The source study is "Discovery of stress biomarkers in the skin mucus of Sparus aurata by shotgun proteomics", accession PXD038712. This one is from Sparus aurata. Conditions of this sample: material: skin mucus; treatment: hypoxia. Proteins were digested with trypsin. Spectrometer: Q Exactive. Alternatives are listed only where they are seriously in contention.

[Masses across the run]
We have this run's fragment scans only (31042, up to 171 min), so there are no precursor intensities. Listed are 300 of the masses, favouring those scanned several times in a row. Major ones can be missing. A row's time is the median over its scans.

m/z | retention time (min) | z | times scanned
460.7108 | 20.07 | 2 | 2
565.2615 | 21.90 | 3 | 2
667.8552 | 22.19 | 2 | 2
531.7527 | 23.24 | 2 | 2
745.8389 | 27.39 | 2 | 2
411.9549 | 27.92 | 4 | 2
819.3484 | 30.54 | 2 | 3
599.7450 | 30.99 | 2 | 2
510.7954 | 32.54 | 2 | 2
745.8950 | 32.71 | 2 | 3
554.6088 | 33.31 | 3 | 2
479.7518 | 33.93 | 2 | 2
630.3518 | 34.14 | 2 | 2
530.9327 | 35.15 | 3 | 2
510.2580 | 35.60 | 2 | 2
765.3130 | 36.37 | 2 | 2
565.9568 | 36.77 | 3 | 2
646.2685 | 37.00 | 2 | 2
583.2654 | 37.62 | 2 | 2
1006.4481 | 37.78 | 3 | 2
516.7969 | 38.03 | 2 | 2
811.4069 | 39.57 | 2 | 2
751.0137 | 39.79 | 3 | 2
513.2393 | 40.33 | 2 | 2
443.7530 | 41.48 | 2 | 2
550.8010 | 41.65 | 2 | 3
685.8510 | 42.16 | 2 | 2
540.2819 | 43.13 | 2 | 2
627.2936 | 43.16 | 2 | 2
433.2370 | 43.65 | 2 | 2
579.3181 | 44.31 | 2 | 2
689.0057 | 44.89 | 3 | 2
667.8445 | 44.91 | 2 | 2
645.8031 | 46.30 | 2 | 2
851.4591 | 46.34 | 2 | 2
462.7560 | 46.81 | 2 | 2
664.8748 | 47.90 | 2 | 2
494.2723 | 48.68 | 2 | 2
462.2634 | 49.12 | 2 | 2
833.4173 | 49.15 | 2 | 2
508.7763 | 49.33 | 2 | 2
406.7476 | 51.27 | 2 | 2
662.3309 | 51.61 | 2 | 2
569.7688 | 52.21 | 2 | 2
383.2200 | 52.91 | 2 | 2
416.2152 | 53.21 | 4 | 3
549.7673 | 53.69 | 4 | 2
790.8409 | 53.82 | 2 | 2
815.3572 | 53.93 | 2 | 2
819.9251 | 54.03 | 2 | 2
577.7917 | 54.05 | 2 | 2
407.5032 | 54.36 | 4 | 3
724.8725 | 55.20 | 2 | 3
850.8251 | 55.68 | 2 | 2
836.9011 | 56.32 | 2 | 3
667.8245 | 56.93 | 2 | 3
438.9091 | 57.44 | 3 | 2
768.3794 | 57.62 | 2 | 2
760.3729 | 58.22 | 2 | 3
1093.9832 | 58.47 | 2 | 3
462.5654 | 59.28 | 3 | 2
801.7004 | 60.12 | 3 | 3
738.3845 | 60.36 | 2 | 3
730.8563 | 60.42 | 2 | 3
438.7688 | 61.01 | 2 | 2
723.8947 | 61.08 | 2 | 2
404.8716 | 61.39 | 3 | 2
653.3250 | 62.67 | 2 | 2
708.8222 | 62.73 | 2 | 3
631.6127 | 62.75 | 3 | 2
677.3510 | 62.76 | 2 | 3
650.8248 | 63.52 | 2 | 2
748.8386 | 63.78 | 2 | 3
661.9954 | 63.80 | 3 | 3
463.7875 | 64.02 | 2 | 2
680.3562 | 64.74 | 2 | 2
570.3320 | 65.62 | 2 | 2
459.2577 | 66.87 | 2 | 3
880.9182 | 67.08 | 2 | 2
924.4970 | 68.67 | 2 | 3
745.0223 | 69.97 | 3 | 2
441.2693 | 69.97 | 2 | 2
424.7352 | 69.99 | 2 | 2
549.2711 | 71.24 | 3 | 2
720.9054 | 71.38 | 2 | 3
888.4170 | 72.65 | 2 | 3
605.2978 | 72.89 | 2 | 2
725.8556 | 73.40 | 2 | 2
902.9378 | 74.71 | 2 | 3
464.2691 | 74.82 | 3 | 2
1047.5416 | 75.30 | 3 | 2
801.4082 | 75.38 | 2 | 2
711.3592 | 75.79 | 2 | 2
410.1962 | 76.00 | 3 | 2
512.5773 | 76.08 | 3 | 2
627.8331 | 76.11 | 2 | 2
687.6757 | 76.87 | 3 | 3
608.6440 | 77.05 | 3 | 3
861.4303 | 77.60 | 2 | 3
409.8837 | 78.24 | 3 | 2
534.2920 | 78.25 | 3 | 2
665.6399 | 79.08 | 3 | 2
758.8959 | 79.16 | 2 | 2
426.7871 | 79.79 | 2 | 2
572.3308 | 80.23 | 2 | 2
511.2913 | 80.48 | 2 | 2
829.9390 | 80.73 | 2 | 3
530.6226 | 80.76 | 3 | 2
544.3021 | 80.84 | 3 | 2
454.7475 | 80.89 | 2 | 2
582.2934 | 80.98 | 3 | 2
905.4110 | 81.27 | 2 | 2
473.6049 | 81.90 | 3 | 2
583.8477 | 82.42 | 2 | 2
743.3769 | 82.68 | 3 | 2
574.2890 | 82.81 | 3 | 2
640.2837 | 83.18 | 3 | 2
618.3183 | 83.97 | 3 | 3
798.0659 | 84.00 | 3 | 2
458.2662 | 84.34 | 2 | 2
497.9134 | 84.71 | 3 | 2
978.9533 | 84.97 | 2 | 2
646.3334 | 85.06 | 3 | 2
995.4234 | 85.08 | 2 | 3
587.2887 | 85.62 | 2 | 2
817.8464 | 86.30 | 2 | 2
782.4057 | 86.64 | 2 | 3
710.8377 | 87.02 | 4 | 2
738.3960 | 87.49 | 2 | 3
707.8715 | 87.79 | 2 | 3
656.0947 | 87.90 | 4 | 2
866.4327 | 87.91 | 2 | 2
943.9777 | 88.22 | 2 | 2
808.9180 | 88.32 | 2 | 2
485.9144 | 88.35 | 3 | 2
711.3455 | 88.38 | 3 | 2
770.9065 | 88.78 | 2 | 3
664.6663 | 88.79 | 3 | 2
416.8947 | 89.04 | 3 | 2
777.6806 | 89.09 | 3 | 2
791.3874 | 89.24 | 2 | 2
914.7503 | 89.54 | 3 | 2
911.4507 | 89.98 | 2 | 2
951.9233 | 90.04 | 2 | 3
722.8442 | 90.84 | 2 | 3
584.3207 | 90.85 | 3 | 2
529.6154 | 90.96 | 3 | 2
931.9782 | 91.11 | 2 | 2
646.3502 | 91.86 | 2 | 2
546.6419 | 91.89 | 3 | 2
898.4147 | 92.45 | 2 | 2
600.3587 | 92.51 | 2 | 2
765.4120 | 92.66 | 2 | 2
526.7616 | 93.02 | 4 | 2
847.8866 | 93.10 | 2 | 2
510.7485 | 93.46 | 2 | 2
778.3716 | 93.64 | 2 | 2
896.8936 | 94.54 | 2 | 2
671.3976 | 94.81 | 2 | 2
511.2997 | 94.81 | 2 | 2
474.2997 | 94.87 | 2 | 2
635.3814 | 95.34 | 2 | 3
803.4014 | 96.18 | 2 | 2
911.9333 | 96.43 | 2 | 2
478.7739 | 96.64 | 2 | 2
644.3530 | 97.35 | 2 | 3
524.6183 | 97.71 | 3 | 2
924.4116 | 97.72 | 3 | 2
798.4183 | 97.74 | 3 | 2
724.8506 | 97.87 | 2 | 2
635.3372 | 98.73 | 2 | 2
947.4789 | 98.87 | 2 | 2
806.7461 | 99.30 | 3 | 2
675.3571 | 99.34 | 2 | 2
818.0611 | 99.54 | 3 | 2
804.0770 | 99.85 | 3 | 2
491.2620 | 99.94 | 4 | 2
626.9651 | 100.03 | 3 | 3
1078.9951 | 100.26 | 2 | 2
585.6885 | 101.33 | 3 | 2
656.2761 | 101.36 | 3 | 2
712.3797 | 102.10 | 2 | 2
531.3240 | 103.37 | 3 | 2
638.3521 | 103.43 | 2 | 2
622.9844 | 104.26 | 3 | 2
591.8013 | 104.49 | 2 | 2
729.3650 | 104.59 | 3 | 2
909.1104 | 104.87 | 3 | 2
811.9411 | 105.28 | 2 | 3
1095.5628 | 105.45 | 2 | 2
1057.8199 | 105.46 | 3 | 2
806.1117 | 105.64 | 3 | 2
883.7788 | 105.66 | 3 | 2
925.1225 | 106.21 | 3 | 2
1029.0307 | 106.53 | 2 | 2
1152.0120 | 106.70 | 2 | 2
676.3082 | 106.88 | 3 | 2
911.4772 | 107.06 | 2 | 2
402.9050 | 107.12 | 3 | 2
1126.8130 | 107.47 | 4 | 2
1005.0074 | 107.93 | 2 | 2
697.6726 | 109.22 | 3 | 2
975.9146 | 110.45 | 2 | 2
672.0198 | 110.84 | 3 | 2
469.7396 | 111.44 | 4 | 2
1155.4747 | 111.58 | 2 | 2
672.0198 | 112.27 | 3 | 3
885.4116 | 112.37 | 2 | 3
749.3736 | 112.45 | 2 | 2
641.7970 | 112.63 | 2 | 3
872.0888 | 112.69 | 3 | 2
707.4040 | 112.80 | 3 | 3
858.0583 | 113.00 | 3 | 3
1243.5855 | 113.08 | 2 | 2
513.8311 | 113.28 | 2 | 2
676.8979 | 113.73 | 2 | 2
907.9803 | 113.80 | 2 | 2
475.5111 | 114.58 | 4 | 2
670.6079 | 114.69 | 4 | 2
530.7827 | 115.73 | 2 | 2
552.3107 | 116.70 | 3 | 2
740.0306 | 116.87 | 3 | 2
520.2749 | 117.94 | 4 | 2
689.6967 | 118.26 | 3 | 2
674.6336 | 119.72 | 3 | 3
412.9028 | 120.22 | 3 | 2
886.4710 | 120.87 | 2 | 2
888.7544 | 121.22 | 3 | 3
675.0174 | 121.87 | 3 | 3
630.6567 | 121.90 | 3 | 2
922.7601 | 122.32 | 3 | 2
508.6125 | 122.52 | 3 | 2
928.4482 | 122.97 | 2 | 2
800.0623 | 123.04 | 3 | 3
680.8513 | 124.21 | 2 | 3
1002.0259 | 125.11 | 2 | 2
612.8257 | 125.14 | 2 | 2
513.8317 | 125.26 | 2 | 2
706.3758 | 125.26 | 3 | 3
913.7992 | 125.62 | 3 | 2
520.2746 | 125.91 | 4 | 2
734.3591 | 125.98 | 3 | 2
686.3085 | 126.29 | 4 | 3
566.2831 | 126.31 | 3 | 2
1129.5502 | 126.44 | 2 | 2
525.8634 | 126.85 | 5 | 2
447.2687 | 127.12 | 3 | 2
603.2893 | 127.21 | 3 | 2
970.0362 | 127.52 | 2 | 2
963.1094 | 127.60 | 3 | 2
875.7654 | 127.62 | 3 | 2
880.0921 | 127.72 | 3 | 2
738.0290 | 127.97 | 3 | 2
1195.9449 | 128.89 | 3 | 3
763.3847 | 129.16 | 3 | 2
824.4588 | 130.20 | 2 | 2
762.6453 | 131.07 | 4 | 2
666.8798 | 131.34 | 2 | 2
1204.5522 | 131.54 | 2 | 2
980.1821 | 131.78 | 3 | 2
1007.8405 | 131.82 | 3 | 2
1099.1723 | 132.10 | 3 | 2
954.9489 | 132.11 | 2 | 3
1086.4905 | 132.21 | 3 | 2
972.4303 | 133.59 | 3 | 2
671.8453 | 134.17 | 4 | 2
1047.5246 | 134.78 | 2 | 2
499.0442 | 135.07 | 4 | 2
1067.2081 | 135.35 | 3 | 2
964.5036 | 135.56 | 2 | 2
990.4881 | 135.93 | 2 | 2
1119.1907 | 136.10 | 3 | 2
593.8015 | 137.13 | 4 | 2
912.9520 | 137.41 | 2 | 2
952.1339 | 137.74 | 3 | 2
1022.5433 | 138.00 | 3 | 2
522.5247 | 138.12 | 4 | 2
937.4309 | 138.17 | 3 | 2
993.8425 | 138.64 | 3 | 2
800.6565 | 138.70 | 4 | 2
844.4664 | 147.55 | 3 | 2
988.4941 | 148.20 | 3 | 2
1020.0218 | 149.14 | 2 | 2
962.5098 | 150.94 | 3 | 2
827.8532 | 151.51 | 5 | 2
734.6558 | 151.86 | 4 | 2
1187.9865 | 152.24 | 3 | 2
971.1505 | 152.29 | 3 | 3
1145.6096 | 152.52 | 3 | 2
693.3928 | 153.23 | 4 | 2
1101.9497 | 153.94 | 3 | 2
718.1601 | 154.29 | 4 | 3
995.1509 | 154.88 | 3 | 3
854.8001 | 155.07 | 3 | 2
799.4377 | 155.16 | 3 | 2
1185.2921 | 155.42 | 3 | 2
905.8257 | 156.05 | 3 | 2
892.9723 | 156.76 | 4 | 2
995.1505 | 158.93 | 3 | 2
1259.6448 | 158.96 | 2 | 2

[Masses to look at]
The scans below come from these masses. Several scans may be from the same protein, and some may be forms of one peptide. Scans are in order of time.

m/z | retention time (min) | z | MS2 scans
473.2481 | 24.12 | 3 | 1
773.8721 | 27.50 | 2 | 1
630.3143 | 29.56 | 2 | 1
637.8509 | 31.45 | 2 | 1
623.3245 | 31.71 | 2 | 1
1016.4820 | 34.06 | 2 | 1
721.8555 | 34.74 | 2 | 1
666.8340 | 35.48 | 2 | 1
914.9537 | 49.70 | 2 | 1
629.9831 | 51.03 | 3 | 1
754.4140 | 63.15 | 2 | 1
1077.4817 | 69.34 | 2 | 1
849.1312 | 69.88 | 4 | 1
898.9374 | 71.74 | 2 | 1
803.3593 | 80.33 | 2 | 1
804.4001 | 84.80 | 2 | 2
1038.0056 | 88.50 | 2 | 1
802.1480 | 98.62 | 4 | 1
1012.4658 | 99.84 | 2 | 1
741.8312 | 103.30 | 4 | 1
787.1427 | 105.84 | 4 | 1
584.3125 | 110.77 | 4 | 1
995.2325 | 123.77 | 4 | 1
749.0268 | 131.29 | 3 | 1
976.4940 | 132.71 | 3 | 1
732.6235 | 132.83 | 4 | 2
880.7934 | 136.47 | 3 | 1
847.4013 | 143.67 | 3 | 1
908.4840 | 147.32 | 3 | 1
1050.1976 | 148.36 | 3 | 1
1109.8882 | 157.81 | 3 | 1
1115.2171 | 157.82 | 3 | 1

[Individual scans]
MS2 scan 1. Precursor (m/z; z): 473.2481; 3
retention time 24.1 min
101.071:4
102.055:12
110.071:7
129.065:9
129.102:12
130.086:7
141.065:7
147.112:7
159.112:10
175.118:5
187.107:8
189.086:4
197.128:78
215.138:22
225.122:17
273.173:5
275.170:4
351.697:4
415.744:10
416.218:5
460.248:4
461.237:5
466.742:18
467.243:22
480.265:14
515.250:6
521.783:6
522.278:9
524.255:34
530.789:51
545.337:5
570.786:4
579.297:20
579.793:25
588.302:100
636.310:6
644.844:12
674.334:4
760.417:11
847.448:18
Peak annotations: 102.055 a1 | 129.102 y1-H2O | 130.086 y1-NH3 | 147.112 y1 | 215.138 a2 | 225.122 b2-H2O | 273.173 y4(2+) | 415.744 y6(2+) | 467.243 parent-H2O(3+) | 480.265 y7(2+) | 521.783 y8-H2O(2+) | 522.278 y8-NH3(2+) | 530.789 y8(2+) | 545.337 y4 | 579.297 y9-H2O(2+) | 579.793 y9-NH3(2+) | 588.302 y9(2+) | 636.310 b10(2+) | 644.844 y10(2+)
Peptide call: ELDTERELREK (99%)
Source protein: Tropomyosin 4b (tpm4b, A0A671YX44)

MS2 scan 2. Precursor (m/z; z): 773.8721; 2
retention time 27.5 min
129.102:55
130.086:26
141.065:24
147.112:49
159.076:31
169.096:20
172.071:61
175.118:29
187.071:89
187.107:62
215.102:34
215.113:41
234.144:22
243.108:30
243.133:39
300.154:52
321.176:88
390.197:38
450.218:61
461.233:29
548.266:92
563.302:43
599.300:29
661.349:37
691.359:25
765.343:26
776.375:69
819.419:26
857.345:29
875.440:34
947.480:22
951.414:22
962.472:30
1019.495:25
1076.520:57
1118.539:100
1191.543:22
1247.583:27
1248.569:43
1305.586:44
Peak annotations: 129.102 y1-H2O | 130.086 y1-NH3 | 147.112 y1 | 159.076 a2 | 172.071 int. GN | 187.071 b2 | 215.113 int. NQ-CO | 234.144 y2 | 243.108 int. NQ | 243.133 int. EL | 300.154 b3 | 321.176 y3 | 450.218 y4 | 563.302 y5 | 691.359 y6 | 819.419 y7 | 947.480 y8 | 1118.539 y10 | 1247.583 y11
Peptide call: GELEGNQQQLESSK (99%)
Source protein: GRIP and coiled-coil domain containing 2 (GCC2, A0A671X7U7)

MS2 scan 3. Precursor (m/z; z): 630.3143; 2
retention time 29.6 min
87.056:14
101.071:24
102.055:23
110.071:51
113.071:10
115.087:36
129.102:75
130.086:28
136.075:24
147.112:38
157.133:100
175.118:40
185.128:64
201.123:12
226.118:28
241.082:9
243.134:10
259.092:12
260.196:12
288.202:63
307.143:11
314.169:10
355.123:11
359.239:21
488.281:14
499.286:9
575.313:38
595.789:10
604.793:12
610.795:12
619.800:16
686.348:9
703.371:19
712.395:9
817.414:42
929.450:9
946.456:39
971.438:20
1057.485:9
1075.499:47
Peak annotations: 87.056 immonium N | 101.071 immonium Q | 102.055 immonium E | 157.133 a2 | 175.118 y1 | 185.128 b2 | 241.082 int. EE-H2O | 243.134 int. LE | 259.092 int. EE | 288.202 y2 | 314.169 b3 | 359.239 y3 | 488.281 y4 | 575.313 y5 | 686.348 y6-NH3 | 703.371 y6 | 817.414 y7 | 946.456 y8 | 1057.485 y9-H2O | 1075.499 y9
Peptide call: ALEENQSEALR (99%)
Source protein: GRIP and coiled-coil domain containing 2 (GCC2, A0A671X7U7)

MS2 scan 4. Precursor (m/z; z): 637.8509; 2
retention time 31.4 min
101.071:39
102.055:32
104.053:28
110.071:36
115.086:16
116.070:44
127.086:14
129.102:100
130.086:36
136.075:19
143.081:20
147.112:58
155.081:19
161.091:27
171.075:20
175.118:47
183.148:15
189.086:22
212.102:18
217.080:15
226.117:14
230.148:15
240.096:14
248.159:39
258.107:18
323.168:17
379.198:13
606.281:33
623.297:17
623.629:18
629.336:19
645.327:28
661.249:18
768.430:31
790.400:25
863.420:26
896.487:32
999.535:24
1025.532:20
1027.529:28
Peak annotations: 101.071 immonium Q | 102.055 immonium E | 104.053 immonium M | 129.102 y1-H2O | 130.086 y1-NH3 | 147.112 y1 | 230.148 y2-H2O | 248.159 y2 | 379.198 y3 | 629.336 parent-NH3(2+) | 768.430 b6 | 896.487 b7 | 999.535 a8 | 1027.529 b8
Peptide call: RLQIQEQMTK (90%)
Source protein: 54 kDa nucleoporin (NUP54, A0A671VBZ0)

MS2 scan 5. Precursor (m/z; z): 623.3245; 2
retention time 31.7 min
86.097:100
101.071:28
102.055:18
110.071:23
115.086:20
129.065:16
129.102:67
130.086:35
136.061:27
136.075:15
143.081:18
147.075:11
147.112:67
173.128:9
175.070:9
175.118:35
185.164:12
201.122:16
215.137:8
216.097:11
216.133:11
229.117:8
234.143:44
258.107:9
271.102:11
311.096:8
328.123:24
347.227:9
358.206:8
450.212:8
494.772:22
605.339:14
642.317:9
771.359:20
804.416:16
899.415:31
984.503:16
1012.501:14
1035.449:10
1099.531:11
Peak annotations: 86.097 immonium L/I | 101.071 immonium Q | 102.055 immonium E | 115.086 a2 | 129.102 y1-H2O | 130.086 y1-NH3 | 143.081 b2 | 147.112 y1 | 173.128 int. LS-CO | 201.122 int. LS | 216.133 y2-H2O | 234.143 y2 | 258.107 b3 | 347.227 y3 | 450.212 b8(2+) | 494.772 y8(2+) | 642.317 b6 | 771.359 b7 | 899.415 b8 | 984.503 a9 | 1012.501 b9 | 1099.531 b10
Peptide call: AADDRLEQLSK (99%)
Source protein: CAP-Gly domain containing linker protein 1 (CLIP1, A0A671VVG4)

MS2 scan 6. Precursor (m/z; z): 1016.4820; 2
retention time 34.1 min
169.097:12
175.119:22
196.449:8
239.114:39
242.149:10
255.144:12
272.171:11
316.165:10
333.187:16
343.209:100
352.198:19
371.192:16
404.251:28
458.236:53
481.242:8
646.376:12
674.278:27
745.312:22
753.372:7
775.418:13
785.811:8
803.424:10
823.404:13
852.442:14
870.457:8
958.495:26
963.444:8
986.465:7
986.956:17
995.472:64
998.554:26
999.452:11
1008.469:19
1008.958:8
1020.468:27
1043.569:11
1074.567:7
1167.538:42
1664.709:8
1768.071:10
Peak annotations: 175.119 y1 | 239.114 b2 | 333.187 y3 | 352.198 b3 | 481.242 b4 | 963.444 y10 | 995.472 b8-NH3 | 1020.468 y11 | 1167.538 y12
Peptide call: THLENNRFGGSGSQVDSAR (90%)
Source protein: 26S proteasome non-ATPase regulatory subunit 2 (PSMD2, A0A671XJV0)

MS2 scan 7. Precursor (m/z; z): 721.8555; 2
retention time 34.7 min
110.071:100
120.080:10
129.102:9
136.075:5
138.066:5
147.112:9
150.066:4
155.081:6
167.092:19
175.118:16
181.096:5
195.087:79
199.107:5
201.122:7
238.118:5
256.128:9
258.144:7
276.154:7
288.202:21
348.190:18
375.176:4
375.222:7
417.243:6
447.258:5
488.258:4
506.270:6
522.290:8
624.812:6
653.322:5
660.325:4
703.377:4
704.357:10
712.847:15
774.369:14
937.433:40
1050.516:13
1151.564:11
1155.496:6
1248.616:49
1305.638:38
Peak annotations: 110.071 immonium H | 136.075 immonium Y | 155.081 int. GP | 167.092 a2 | 175.118 y1 | 181.096 int. PT-H2O | 195.087 b2 | 199.107 int. PT | 238.118 int. GPT-H2O | 256.128 int. GPT | 288.202 y2 | 375.176 b4-H2O | 417.243 y3 | 488.258 b5-H2O | 506.270 b5 | 624.812 y10(2+) | 653.322 y11(2+) | 660.325 y5 | 712.847 parent-H2O(2+) | 774.369 y6 | 937.433 y7 | 1050.516 y8 | 1151.564 y9 | 1155.496 b10 | 1248.616 y10 | 1305.638 y11
Peptide call: HGPTIYNNEEIR (99%)
Source protein: GTPase IMAP family member 9-like (LOC115573202, A0A671X384)

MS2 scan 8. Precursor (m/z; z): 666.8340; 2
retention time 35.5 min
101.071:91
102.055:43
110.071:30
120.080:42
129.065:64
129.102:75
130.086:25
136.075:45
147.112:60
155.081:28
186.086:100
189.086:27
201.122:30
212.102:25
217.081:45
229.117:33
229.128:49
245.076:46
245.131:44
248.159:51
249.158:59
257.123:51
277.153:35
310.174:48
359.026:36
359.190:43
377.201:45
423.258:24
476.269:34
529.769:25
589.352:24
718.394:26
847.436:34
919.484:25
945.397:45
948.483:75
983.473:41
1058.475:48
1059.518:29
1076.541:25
Peak annotations: 101.071 a2 | 102.055 immonium E | 129.065 b2 | 129.102 y1-H2O | 130.086 y1-NH3 | 147.112 y1 | 186.086 b3 | 201.122 int. VE-CO | 229.117 int. VE | 229.128 a4 | 248.159 y2 | 257.123 b4 | 359.190 y3-H2O | 377.201 y3 | 476.269 y4 | 529.769 y9-H2O(2+) | 589.352 y5 | 718.394 y6 | 847.436 y7 | 948.483 y8 | 1059.518 y9-NH3 | 1076.541 y9
Peptide call: GAGAQTEELVETK (99%)
Source protein: CAP-Gly domain containing linker protein 1 (CLIP1, A0A671VVG4)

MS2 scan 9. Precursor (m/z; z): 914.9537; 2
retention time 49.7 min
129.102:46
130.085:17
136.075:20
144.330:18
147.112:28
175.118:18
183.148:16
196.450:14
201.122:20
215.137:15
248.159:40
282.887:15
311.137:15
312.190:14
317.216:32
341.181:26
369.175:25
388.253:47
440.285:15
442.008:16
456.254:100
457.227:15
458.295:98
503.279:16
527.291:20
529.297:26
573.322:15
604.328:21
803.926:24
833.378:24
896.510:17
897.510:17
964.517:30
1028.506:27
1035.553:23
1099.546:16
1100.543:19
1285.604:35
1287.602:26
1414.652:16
Peak annotations: 175.118 y1 | 201.122 b2 | 456.254 y4 | 527.291 y5 | 1028.506 y10 | 1099.546 y11 | 1100.543 y11 M+1 | 1285.604 y13 | 1414.652 y14
Peptide call: LSLTEGEANGTQTAPPSR (90%)
Source protein: CAP-Gly domain containing linker protein 1 (CLIP1, A0A671VVG4)

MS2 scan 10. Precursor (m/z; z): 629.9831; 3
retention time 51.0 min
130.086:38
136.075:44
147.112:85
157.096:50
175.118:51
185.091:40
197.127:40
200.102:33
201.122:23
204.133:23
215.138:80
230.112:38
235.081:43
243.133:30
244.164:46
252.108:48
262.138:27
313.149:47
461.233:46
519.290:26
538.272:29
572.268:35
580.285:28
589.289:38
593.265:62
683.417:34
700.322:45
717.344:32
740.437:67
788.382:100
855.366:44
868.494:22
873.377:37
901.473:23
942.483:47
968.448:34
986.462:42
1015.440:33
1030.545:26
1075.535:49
Peak annotations: 130.086 y1-NH3 | 147.112 y1 | 200.102 int. AQ | 215.138 a2 | 243.133 b2 | 262.138 y2 | 461.233 y4 | 572.268 y5-NH3 | 589.289 y5 | 700.322 y6-NH3 | 717.344 y6 | 788.382 y7 | 855.366 b7-H2O | 873.377 b7 | 901.473 y8 | 968.448 b8-H2O | 986.462 b8
Peptide call: ELEEKEDILAQQAQDK via the M+1 peak (99%)
Source protein: CAP-Gly domain containing linker protein 1 (CLIP1, A0A671VVG4)

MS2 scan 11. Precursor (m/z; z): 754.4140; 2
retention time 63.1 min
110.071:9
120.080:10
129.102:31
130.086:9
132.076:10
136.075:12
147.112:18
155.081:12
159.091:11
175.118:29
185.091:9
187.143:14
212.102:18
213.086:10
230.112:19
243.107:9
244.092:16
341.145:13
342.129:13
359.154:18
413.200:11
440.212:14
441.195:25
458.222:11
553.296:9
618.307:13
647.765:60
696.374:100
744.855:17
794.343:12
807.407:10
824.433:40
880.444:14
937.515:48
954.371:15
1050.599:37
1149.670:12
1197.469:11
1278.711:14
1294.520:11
Peak annotations: 175.118 y1 | 212.102 b2-H2O | 213.086 b2-NH3 | 230.112 b2 | 341.145 b3-H2O | 342.129 b3-NH3 | 359.154 b3 | 440.212 b4-H2O | 441.195 b4-NH3 | 458.222 b4 | 553.296 b5-H2O | 696.374 y6 | 807.407 y7-NH3 | 824.433 y7 | 937.515 y8 | 1050.599 y9 | 1149.670 y10 | 1278.711 y11
Peptide call: QTEVLLQPNPNVR (99%)
Source protein: Endophilin-B1 (SH3GLB1, A0A671UJG0)

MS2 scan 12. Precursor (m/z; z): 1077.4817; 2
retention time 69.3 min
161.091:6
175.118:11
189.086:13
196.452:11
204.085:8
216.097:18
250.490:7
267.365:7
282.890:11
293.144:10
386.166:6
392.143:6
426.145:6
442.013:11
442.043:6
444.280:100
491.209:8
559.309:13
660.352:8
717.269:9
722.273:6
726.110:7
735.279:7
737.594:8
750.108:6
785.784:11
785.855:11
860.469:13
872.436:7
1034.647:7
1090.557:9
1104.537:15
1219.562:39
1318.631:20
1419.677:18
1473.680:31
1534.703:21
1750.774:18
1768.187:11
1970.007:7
Peak annotations: 161.091 a2 | 189.086 b2 | 216.097 int. SQ | 386.166 b4-H2O | 444.280 y4 | 491.209 b5 | 559.309 y5 | 660.352 y6 | 717.269 b7-H2O | 735.279 b7 | 860.469 y8 | 1104.537 y10 | 1219.562 y11 | 1318.631 y12 | 1419.677 y13 | 1534.703 y14 | 1750.774 y16
Peptide call: TSSQSEDTVDEDSLTDPSLK (99%)
Source protein: Oxysterol-binding protein (OSBP, A0A671WEX9)

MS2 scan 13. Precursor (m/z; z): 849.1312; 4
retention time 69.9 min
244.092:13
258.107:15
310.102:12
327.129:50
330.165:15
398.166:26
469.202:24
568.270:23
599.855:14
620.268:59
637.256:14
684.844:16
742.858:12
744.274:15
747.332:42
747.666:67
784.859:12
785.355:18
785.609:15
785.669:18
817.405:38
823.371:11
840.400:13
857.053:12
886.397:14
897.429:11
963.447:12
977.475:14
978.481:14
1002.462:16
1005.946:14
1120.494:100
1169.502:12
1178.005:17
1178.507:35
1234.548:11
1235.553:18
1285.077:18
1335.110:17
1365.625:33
Peak annotations: 244.092 int. DQ | 258.107 b3 | 327.129 int. PND | 330.165 int. TLD | 398.166 int. APND | 469.202 b5 | 568.270 int. PNDAAV | 620.268 y5 | 637.256 b7-H2O | 747.332 y19(3+) | 747.666 y19(3+) M+1 | 784.859 y28(4+) | 785.669 y20(3+) | 823.371 y21(3+) | 857.053 y22(3+) | 886.397 y15(2+) | 963.447 y8 | 1005.946 y17-NH3(2+) | 1120.494 y19(2+) | 1169.502 y20-NH3(2+) | 1178.005 y20(2+) | 1178.507 y20(2+) M+1 | 1234.548 y21(2+) | 1285.077 y22(2+)
Peptide call: EGAPNDAAVTLDPDQQEAHRDAEETLPC[Carbamidomethyl]ESK (90%)
Source protein: GRIP and coiled-coil domain containing 2 (GCC2, A0A671X7U7)

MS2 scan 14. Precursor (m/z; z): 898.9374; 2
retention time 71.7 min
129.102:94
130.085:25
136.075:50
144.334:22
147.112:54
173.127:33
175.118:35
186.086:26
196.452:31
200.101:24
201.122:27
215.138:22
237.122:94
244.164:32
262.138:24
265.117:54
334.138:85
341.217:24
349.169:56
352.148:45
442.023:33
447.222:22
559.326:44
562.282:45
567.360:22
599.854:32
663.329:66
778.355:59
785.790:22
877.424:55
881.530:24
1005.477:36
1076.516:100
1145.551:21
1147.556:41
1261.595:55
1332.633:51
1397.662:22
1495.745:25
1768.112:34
Peak annotations: 129.102 y1-H2O | 130.085 y1-NH3 | 136.075 immonium Y | 147.112 y1 | 173.127 int. SL-CO | 186.086 int. AN | 200.101 int. AQ | 201.122 int. SL | 237.122 a2 | 262.138 y2 | 265.117 b2 | 334.138 b3-H2O | 349.169 y3 | 352.148 b3 | 447.222 b4-H2O | 562.282 y6 | 663.329 y7 | 778.355 y8 | 877.424 y9 | 1005.477 y10 | 1076.516 y11 | 1147.556 y12 | 1261.595 y13 | 1332.633 y14
Peptide call: TYSLANAAQVDTGGVSDK (99%)
Source protein: ATP-dependent RNA helicase DHX29 (DHX29, A0A671V593)

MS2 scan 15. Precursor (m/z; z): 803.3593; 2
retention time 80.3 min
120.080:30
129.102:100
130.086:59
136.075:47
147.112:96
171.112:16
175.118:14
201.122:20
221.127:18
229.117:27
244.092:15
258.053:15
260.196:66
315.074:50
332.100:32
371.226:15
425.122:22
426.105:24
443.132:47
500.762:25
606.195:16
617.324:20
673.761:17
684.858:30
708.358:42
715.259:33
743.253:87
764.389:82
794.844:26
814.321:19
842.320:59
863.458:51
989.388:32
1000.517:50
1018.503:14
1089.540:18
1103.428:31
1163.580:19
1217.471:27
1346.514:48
Peak annotations: 120.080 immonium F | 129.102 y1-H2O | 130.086 y1-NH3 | 136.075 immonium Y | 147.112 y1 | 244.092 int. NE | 258.053 b2 | 260.196 y2 | 315.074 b3 | 371.226 y3-H2O | 425.122 b4-H2O | 426.105 b4-NH3 | 443.132 b4 | 500.762 y8(2+) | 606.195 b5 | 617.324 y5 | 673.761 b11(2+) | 715.259 a6 | 743.253 b6 | 764.389 y6 | 794.844 parent-NH3(2+) | 814.321 a7 | 842.320 b7 | 863.458 y7 | 989.388 b8 | 1000.517 y8 | 1103.428 b9 | 1163.580 y9 | 1217.471 b10 | 1346.514 b11
Peptide call: C[Carbamidomethyl]N[Ammonia-loss]GQYHVFNNELK (40%); else C[Carbamidomethyl]NGQ[Ammonia-loss]YHVFNNELK (35%)
Source protein: GTPase IMAP family member 9-like (LOC115573202, A0A671X384), if the peptide is right

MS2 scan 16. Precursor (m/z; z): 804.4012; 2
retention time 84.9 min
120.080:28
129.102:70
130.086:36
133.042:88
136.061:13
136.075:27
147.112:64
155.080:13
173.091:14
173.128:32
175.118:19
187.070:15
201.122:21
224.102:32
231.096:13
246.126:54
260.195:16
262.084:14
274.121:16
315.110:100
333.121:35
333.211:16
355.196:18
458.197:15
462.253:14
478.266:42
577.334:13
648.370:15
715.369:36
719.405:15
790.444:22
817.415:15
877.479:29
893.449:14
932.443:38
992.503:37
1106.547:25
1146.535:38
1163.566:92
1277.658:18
Peak annotations: 120.080 immonium F | 129.102 y1-H2O | 130.086 y1-NH3 | 147.112 y1 | 333.211 y3 | 458.197 b4 | 462.253 y4 | 817.415 b7 | 932.443 b8 | 1146.535 b10
Peptide call: GREDFVLDVDESVK (90%)
Source protein: Serine peptidase inhibitor, Kunitz type 1 a (spint1a, A0A671XD07)

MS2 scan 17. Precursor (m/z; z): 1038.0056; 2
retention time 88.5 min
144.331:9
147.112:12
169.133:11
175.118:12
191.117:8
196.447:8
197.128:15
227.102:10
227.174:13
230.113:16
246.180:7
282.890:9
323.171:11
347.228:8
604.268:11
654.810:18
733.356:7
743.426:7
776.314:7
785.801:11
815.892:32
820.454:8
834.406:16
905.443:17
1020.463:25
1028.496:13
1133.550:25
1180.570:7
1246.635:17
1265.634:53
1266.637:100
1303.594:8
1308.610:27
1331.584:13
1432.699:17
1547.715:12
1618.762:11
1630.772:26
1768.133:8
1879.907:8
Peak annotations: 169.133 a2 | 175.118 y1 | 197.128 b2 | 323.171 int. PGPA | 604.268 y5 | 654.810 y12(2+) | 776.314 y7 | 815.892 y16(2+) | 1308.610 y12 | 1630.772 y16
Peptide call: VPFTPGPAPPPLQGDGDQER (90%)
Source protein: GRB10 interacting GYF protein 2 (GIGYF2, A0A671Z0I3)

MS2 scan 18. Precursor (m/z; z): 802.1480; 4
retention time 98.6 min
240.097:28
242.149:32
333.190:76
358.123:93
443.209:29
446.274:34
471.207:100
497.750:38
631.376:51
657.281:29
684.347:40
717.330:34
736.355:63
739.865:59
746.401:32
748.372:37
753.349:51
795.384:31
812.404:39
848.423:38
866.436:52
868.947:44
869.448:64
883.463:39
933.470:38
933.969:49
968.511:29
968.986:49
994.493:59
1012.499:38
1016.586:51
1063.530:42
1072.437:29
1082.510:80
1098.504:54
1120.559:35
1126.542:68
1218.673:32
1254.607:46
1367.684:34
Peak annotations: 242.149 int. LQ | 497.750 b9(2+) | 631.376 y5 | 684.347 y11(2+) | 739.865 y12-NH3(2+) | 746.401 y6 | 748.372 y12(2+) | 753.349 b7 | 812.404 y13(2+) | 848.423 b8-H2O | 866.436 b8 | 868.947 y14(2+) | 869.448 y14(2+) M+1 | 883.463 y7 | 933.470 y15(2+) | 933.969 y15(2+) M+1 | 968.986 y16(2+) | 994.493 b9 | 1012.499 y8 | 1126.542 y9 | 1254.607 y10 | 1367.684 y11
Peptide call: LAESHQSLQSSTAELQQLQNEHDTLLER (99%)
Source protein: GRIP and coiled-coil domain containing 2 (GCC2, A0A671X7U7)

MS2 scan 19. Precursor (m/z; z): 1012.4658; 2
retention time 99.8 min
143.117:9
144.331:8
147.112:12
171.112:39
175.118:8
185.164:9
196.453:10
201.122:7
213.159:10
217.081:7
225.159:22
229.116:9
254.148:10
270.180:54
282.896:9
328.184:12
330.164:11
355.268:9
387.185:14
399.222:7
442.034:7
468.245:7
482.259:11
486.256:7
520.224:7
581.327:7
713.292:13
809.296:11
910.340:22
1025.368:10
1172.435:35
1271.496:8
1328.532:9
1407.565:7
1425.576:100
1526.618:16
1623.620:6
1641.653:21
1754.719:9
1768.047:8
Peak annotations: 143.117 a2 | 147.112 y1 | 171.112 b2 | 185.164 int. VI-CO | 201.122 int. ID-CO | 213.159 int. VI | 217.081 int. DT | 229.116 int. ID | 254.148 int. PGV | 270.180 b3 | 328.184 int. VID | 330.164 int. IDT | 387.185 y3-H2O | 399.222 int. AVID | 520.224 y4 | 581.327 b6-H2O | 713.292 y12(2+) | 809.296 y6 | 910.340 y7 | 1025.368 y8 | 1172.435 y9 | 1271.496 y10 | 1328.532 y11 | 1407.565 y12-H2O | 1425.576 y12 | 1526.618 y13 | 1623.620 y14-H2O | 1641.653 y14 | 1754.719 y15
Peptide call: VAVIDTPGVFDTC[Carbamidomethyl]EDEEK (99%)
Source protein: a variant or close relative of GTPase IMAP family member 9-like (LOC115573202, A0A671X384)

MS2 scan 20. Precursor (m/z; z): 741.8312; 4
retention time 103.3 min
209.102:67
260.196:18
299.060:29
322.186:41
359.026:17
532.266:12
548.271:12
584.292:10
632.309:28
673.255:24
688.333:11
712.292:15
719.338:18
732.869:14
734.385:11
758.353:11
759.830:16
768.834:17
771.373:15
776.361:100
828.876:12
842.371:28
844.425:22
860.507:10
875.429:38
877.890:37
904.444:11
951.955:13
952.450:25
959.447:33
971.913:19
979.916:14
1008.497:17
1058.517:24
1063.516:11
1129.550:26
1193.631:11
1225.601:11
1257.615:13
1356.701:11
Peak annotations: 632.309 y6 | 673.255 b6 | 712.292 b13(2+) | 719.338 y7 | 758.353 y8-H2O | 759.830 b14-H2O(2+) | 768.834 b14(2+) | 776.361 y8 | 842.371 b15(2+) | 875.429 y9 | 877.890 b16(2+) | 979.916 b18(2+)
Peptide call: FSHDADPEVSHNSIFAM[Oxidation]GMVGSGTNNAR (45%); else FSHDADPEVSHNSIFAMGM[Oxidation]VGSGTNNAR (40%)
Source protein: 26S proteasome non-ATPase regulatory subunit 2 (PSMD2, A0A671XJV0)

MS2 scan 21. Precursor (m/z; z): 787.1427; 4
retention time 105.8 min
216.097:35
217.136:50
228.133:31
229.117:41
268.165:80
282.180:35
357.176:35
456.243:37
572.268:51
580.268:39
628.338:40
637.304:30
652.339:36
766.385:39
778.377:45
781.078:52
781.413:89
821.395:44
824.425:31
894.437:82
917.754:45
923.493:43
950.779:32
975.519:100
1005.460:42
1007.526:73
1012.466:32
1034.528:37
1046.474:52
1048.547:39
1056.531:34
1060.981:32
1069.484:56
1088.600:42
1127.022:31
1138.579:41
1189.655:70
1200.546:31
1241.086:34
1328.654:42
Peak annotations: 456.243 b5 | 1005.460 y17(2+) | 1060.981 y18-NH3(2+) | 1069.484 y18(2+) | 1138.579 b22-H2O(2+)
Peptide call: VADGLPLAASIQEDEQSGRDLQQYQSQAK (60%)
Source protein: SEC22 homolog B, vesicle trafficking protein a (SEC22B, A0A671X3Y2), if the peptide is right

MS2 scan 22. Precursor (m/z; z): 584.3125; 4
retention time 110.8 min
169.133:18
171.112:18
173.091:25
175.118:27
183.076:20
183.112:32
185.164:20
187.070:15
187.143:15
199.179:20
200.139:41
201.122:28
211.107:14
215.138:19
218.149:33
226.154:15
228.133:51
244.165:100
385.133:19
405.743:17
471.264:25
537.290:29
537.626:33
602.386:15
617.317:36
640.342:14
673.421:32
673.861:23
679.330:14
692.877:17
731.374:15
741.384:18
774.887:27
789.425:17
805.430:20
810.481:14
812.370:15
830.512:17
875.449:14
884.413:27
Peak annotations: 200.139 a2 | 201.122 y2-NH3 | 211.107 b2-NH3 | 218.149 y2 | 228.133 b2 | 405.743 y8(2+) | 471.264 y9(2+) | 602.386 y6 | 673.421 y7 | 731.374 b7-NH3 | 810.481 y8
Peptide call: INLNGVHTSSGVVDMHAVTALAK (90%)
Source protein: Ubiquitin-conjugating enzyme E2 variant 1 (A0A671UAJ3)

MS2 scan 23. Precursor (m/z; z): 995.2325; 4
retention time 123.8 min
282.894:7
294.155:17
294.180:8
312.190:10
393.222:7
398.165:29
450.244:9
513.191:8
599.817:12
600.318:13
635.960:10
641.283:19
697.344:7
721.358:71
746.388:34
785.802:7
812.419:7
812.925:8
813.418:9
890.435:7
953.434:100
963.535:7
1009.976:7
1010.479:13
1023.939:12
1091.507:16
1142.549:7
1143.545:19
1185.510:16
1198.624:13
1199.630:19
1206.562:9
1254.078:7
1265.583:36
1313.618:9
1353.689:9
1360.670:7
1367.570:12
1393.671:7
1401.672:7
Peak annotations: none
Peptide call: unidentified

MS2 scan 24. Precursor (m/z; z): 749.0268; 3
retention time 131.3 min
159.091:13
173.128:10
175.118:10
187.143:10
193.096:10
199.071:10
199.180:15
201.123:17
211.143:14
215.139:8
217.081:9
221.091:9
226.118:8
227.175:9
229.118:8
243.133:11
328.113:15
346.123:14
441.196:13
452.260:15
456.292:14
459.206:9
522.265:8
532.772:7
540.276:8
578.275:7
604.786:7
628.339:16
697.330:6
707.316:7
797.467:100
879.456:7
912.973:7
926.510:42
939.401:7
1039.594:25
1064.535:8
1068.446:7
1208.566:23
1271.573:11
Peak annotations: 522.265 b5-H2O | 532.772 b10(2+) | 540.276 b5 | 578.275 y5 | 707.316 y6 | 879.456 b8 | 939.401 y8 | 1064.535 b10 | 1068.446 y9
Peptide call: HTTLSPLENAIETMESTNEK (90%)
Source protein: Dedicator of cytokinesis 2 (DOCK2, A0A671ULI5)

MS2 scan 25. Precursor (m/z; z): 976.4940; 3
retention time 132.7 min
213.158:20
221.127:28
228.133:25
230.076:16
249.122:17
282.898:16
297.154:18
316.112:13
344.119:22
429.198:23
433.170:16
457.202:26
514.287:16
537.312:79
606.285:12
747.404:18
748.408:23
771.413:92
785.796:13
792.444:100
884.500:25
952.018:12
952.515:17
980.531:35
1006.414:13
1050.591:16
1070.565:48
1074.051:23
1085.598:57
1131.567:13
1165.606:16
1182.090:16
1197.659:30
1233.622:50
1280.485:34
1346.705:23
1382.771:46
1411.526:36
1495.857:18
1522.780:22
Peak annotations: 221.127 a2 | 249.122 b2 | 433.170 b4-H2O | 792.444 y7 | 952.018 y18(2+) | 952.515 y18(2+) M+1 | 980.531 y19(2+) | 1085.598 y21(2+) | 1165.606 y22(2+) | 1522.780 y14
Peptide call: TFDSFC[Carbamidomethyl]PLGPALVTTDAVKDPHNLGVR (90%)
Source protein: Fumarylacetoacetate hydrolase domain containing 2A (FAHD2A, A0A671U587)
Looks chimeric with: NLSYQLYGEIPPSALMR, charge 2, m/z 976.50; its peaks: 228.133 b2 | 606.285 b5 | 771.413 y7 | 884.500 y8 | 1070.565 y10 | 1233.622 y11 | 1346.705 y12

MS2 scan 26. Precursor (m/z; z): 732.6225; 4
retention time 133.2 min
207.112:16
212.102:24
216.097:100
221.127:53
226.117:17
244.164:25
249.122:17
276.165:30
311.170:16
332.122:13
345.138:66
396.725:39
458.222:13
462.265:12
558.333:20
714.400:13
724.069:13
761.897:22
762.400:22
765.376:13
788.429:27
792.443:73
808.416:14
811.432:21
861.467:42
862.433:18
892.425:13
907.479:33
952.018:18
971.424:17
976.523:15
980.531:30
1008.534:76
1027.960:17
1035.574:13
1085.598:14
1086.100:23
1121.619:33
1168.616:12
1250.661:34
Same neutral mass as scan 25, at another charge. Shared peaks include scan 25's b2, y7, y18(2+), y19(2+) and y21(2+).
Peak annotations: 221.127 a2 | 226.117 int. GPA | 249.122 b2 | 396.725 y7(2+) | 558.333 y5 | 724.069 y21(3+) | 761.897 y14(2+) | 762.400 y14(2+) M+1 | 792.443 y7 | 811.432 y15(2+) | 952.018 y18(2+) | 980.531 y19(2+) | 1085.598 y21(2+) | 1086.100 y21(2+) M+1
Peptide call: TFDSFC[Carbamidomethyl]PLGPALVTTDAVKDPHNLGVR (90%)
Source protein: Fumarylacetoacetate hydrolase domain containing 2A (FAHD2A, A0A671U587)

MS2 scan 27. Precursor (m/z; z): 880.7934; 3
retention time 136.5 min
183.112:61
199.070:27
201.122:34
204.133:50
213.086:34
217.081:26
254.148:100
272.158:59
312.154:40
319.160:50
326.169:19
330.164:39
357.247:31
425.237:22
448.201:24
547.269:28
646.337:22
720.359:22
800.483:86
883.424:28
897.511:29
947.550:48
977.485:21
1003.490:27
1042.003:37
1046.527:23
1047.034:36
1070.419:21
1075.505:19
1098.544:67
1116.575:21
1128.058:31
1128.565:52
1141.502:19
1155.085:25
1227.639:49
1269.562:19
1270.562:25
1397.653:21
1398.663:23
Peak annotations: 201.122 y2-NH3 | 646.337 y12(2+) | 800.483 y8 | 947.550 y9
Peptide call: RVHTQGPPEIFSDTQFPSLLATAK (60%)
Source protein: Carnitine deficiency-associated gene expressed in ventricle 3 (CDV3, A0A671XH40), if the peptide is right
Looks chimeric with: ESLIIELQNSIKQEEYSQTQTR, charge 3, m/z 879.79; its peaks: 217.081 b2 | 330.164 b3 | 720.359 y6 | 883.424 y7 | 1269.562 y10

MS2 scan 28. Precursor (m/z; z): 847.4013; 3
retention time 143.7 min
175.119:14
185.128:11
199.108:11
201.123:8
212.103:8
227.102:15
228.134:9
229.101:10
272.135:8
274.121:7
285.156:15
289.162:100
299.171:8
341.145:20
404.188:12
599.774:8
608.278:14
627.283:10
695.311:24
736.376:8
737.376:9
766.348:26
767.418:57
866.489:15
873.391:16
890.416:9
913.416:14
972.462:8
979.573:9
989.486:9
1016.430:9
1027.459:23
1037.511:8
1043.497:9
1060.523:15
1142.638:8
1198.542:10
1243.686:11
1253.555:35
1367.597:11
Peak annotations: none
Peptide call: HFC[Carbamidomethyl]ADVVSVLAMTMSGEREC[Carbamidomethyl]LK (60%)
Source protein: 26S proteasome non-ATPase regulatory subunit 2 (PSMD2, A0A671XJV0), if the peptide is right

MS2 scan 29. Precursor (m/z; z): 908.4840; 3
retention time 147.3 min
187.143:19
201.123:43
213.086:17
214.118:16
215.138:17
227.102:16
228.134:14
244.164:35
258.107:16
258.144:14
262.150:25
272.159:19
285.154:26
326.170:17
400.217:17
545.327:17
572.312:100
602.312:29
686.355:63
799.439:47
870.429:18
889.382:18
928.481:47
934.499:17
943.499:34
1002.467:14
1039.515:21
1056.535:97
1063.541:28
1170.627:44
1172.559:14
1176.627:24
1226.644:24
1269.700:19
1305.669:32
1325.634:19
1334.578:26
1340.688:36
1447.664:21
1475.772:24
Peak annotations: 201.123 b2 | 214.118 int. VN | 228.134 int. NL | 258.107 int. QE | 262.150 y2 | 285.154 int. ING | 400.217 int. SVNV | 572.312 y5 | 686.355 y6 | 799.439 y7 | 870.429 b8 | 928.481 y8 | 1039.515 y9-NH3 | 1056.535 y9 | 1226.644 y11 | 1305.669 y24(2+) | 1340.688 y12
Peptide call: ISVNVENNLSSLINGIQELNPNVSR (90%)
Source protein: Uncharacterized protein (A0A671W178)

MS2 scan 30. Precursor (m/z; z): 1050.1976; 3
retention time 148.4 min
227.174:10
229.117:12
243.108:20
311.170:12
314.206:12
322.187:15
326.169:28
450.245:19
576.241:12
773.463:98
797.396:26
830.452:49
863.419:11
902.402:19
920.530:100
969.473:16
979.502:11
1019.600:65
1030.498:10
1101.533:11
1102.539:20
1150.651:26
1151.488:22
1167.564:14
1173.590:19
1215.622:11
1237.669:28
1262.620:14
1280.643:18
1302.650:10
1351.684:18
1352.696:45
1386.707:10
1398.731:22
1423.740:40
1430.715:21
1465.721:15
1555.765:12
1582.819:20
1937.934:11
Peak annotations: none
Peptide call: no confident match

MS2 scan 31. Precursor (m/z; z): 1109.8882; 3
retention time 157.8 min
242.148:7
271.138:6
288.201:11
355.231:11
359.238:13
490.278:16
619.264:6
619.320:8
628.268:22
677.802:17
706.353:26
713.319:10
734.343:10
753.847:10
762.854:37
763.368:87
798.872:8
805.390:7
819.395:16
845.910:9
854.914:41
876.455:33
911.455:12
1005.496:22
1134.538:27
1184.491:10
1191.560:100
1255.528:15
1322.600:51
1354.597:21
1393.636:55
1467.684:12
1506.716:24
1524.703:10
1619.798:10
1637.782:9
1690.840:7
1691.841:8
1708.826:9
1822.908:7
Peak annotations: 242.148 int. GIA | 288.201 y2 | 355.231 int. LGIA | 359.238 y3 | 490.278 y4 | 619.264 b13-H2O(2+) | 619.320 y5 | 628.268 b13(2+) | 677.802 b14(2+) | 706.353 y6 | 734.343 b15(2+) | 753.847 b16-H2O(2+) | 762.854 b16(2+) | 763.368 y7 | 819.395 b17(2+) | 845.910 b18-H2O(2+) | 854.914 b18(2+) | 876.455 y8 | 911.455 b19(2+) | 1005.496 y9 | 1134.538 y10 | 1184.491 b12 | 1191.560 y11 | 1255.528 b13 | 1322.600 y12 | 1354.597 b14 | 1393.636 y13 | 1467.684 b15 | 1506.716 y14 | 1524.703 b16 | 1619.798 y15 | 1637.782 b17 | 1690.840 y16 | 1691.841 y16 M+1 | 1708.826 b18
Peptide call: ETAADMGSHQGVAVLGIALIAMGEEIGSEMALR (98%)
Source protein: 26S proteasome non-ATPase regulatory subunit 2 (PSMD2, A0A671XJV0)

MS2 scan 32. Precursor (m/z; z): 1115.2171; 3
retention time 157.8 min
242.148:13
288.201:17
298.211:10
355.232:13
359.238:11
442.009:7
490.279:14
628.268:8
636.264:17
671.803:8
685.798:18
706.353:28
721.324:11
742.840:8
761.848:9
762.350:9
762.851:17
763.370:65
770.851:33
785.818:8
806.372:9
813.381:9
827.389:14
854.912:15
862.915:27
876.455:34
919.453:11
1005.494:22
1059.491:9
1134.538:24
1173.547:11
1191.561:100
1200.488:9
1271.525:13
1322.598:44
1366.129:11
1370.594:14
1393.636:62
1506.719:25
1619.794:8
Relative to scan 31, this peptide measures about 15.99 Da heavier. The peaks in common include scan 31's y8, y9, y10, y11, y12, y13, y14 and y15. Moved by the same mass, divided by the ion's charge: scan 31's b12 to 1200.488, b13 to 1271.525, b13(2+) to 636.264, b14 to 1370.594, b14(2+) to 685.798.
Peak annotations: 242.148 int. GIA | 288.201 y2 | 298.211 int. IAL | 355.232 int. LGIA | 359.238 y3 | 490.279 y4 | 636.264 b13(2+) | 685.798 b14(2+) | 706.353 y6 | 761.848 b16-H2O(2+) | 762.350 b16-H2O(2+) M+1 | 762.851 b16-H2O(2+) M+2 | 763.370 y7 | 770.851 b16(2+) | 827.389 b17(2+) | 862.915 b18(2+) | 876.455 y8 | 919.453 b19(2+) | 1005.494 y9 | 1134.538 y10 | 1173.547 y11-H2O | 1191.561 y11 | 1200.488 b12 | 1271.525 b13 | 1322.598 y12 | 1370.594 b14 | 1393.636 y13 | 1506.719 y14 | 1619.794 y15
Peptide call: ETAADM[Oxidation]GSHQGVAVLGIALIAMGEEIGSEMALR (99%)
Source protein: 26S proteasome non-ATPase regulatory subunit 2 (PSMD2, A0A671XJV0)

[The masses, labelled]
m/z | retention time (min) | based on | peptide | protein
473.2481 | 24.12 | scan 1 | ELDTERELREK | tpm4b
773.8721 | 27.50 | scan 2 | GELEGNQQQLESSK | GCC2
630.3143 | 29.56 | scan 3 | ALEENQSEALR | GCC2
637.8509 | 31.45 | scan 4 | RLQIQEQMTK | NUP54
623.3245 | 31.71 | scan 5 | AADDRLEQLSK | CLIP1
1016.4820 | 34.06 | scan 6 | THLENNRFGGSGSQVDSAR | PSMD2
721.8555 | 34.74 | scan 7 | HGPTIYNNEEIR | GTPase IMAP family member 9-like (A0A671X384)
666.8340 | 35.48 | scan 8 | GAGAQTEELVETK | CLIP1
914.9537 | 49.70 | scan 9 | LSLTEGEANGTQTAPPSR | CLIP1
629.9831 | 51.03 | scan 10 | ELEEKEDILAQQAQDK via the M+1 peak | CLIP1
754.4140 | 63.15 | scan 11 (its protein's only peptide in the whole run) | QTEVLLQPNPNVR | SH3GLB1 (rests on one peptide)
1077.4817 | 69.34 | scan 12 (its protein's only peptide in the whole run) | TSSQSEDTVDEDSLTDPSLK | OSBP (rests on one peptide)
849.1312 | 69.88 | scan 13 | EGAPNDAAVTLDPDQQEAHRDAEETLPC[Carbamidomethyl]ESK | GCC2
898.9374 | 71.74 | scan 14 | TYSLANAAQVDTGGVSDK | DHX29
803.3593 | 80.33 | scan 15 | C[Carbamidomethyl]N[Ammonia-loss]GQYHVFNNELK (only a guess) | GTPase IMAP family member 9-like (A0A671X384), if the peptide is right
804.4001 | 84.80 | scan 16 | GREDFVLDVDESVK | spint1a
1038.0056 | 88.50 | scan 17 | VPFTPGPAPPPLQGDGDQER | GIGYF2
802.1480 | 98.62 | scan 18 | LAESHQSLQSSTAELQQLQNEHDTLLER | GCC2
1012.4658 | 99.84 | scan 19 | VAVIDTPGVFDTC[Carbamidomethyl]EDEEK | a variant or close relative of GTPase IMAP family member 9-like (A0A671X384)
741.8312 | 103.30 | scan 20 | FSHDADPEVSHNSIFAM[Oxidation]GMVGSGTNNAR (site uncertain) | PSMD2
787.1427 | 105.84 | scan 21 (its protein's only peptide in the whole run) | VADGLPLAASIQEDEQSGRDLQQYQSQAK (uncertain) | SEC22B, if the peptide is right (rests on one peptide)
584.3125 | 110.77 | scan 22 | INLNGVHTSSGVVDMHAVTALAK | Ubiquitin-conjugating enzyme E2 variant 1 (A0A671UAJ3)
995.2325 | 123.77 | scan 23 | unknown | -
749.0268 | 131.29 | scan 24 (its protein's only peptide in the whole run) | HTTLSPLENAIETMESTNEK | DOCK2 (rests on one peptide)
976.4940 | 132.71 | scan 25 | TFDSFC[Carbamidomethyl]PLGPALVTTDAVKDPHNLGVR | FAHD2A
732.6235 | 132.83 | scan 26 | TFDSFC[Carbamidomethyl]PLGPALVTTDAVKDPHNLGVR | FAHD2A
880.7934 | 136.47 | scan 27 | RVHTQGPPEIFSDTQFPSLLATAK (uncertain) | CDV3, if the peptide is right
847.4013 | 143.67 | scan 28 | HFC[Carbamidomethyl]ADVVSVLAMTMSGEREC[Carbamidomethyl]LK (uncertain) | PSMD2, if the peptide is right
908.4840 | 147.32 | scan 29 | ISVNVENNLSSLINGIQELNPNVSR | Uncharacterized protein (A0A671W178)
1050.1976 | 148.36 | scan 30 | unknown | -
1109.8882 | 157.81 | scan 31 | ETAADMGSHQGVAVLGIALIAMGEEIGSEMALR | PSMD2
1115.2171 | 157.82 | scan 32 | ETAADM[Oxidation]GSHQGVAVLGIALIAMGEEIGSEMALR | PSMD2

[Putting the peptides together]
- Scans 2, 3, 13 and 18: 4 peptides of GRIP and coiled-coil domain containing 2 (GCC2, A0A671X7U7). These scans cover residues 386-416, 733-743, 1208-1221 and 1322-1349 of its 1650 residues.
- Scans 5, 8, 9 and 10: 4 peptides of CAP-Gly domain containing linker protein 1 (CLIP1, A0A671VVG4). These scans cover residues 123-140, 628-640, 724-739 and 878-888 of its 2240 residues.
- Scans 6, 20, 31 and 32: 3 peptides of 26S proteasome non-ATPase regulatory subunit 2 (PSMD2, A0A671XJV0). These scans cover residues 347-365, 639-671 and 711-738 of its 906 residues. Scan 28 may belong here too.
- Scans 7 and 19: 2 peptides of GTPase IMAP family member 9-like (LOC115573202, A0A671X384) or of its close relatives. Scan 15 may belong here too.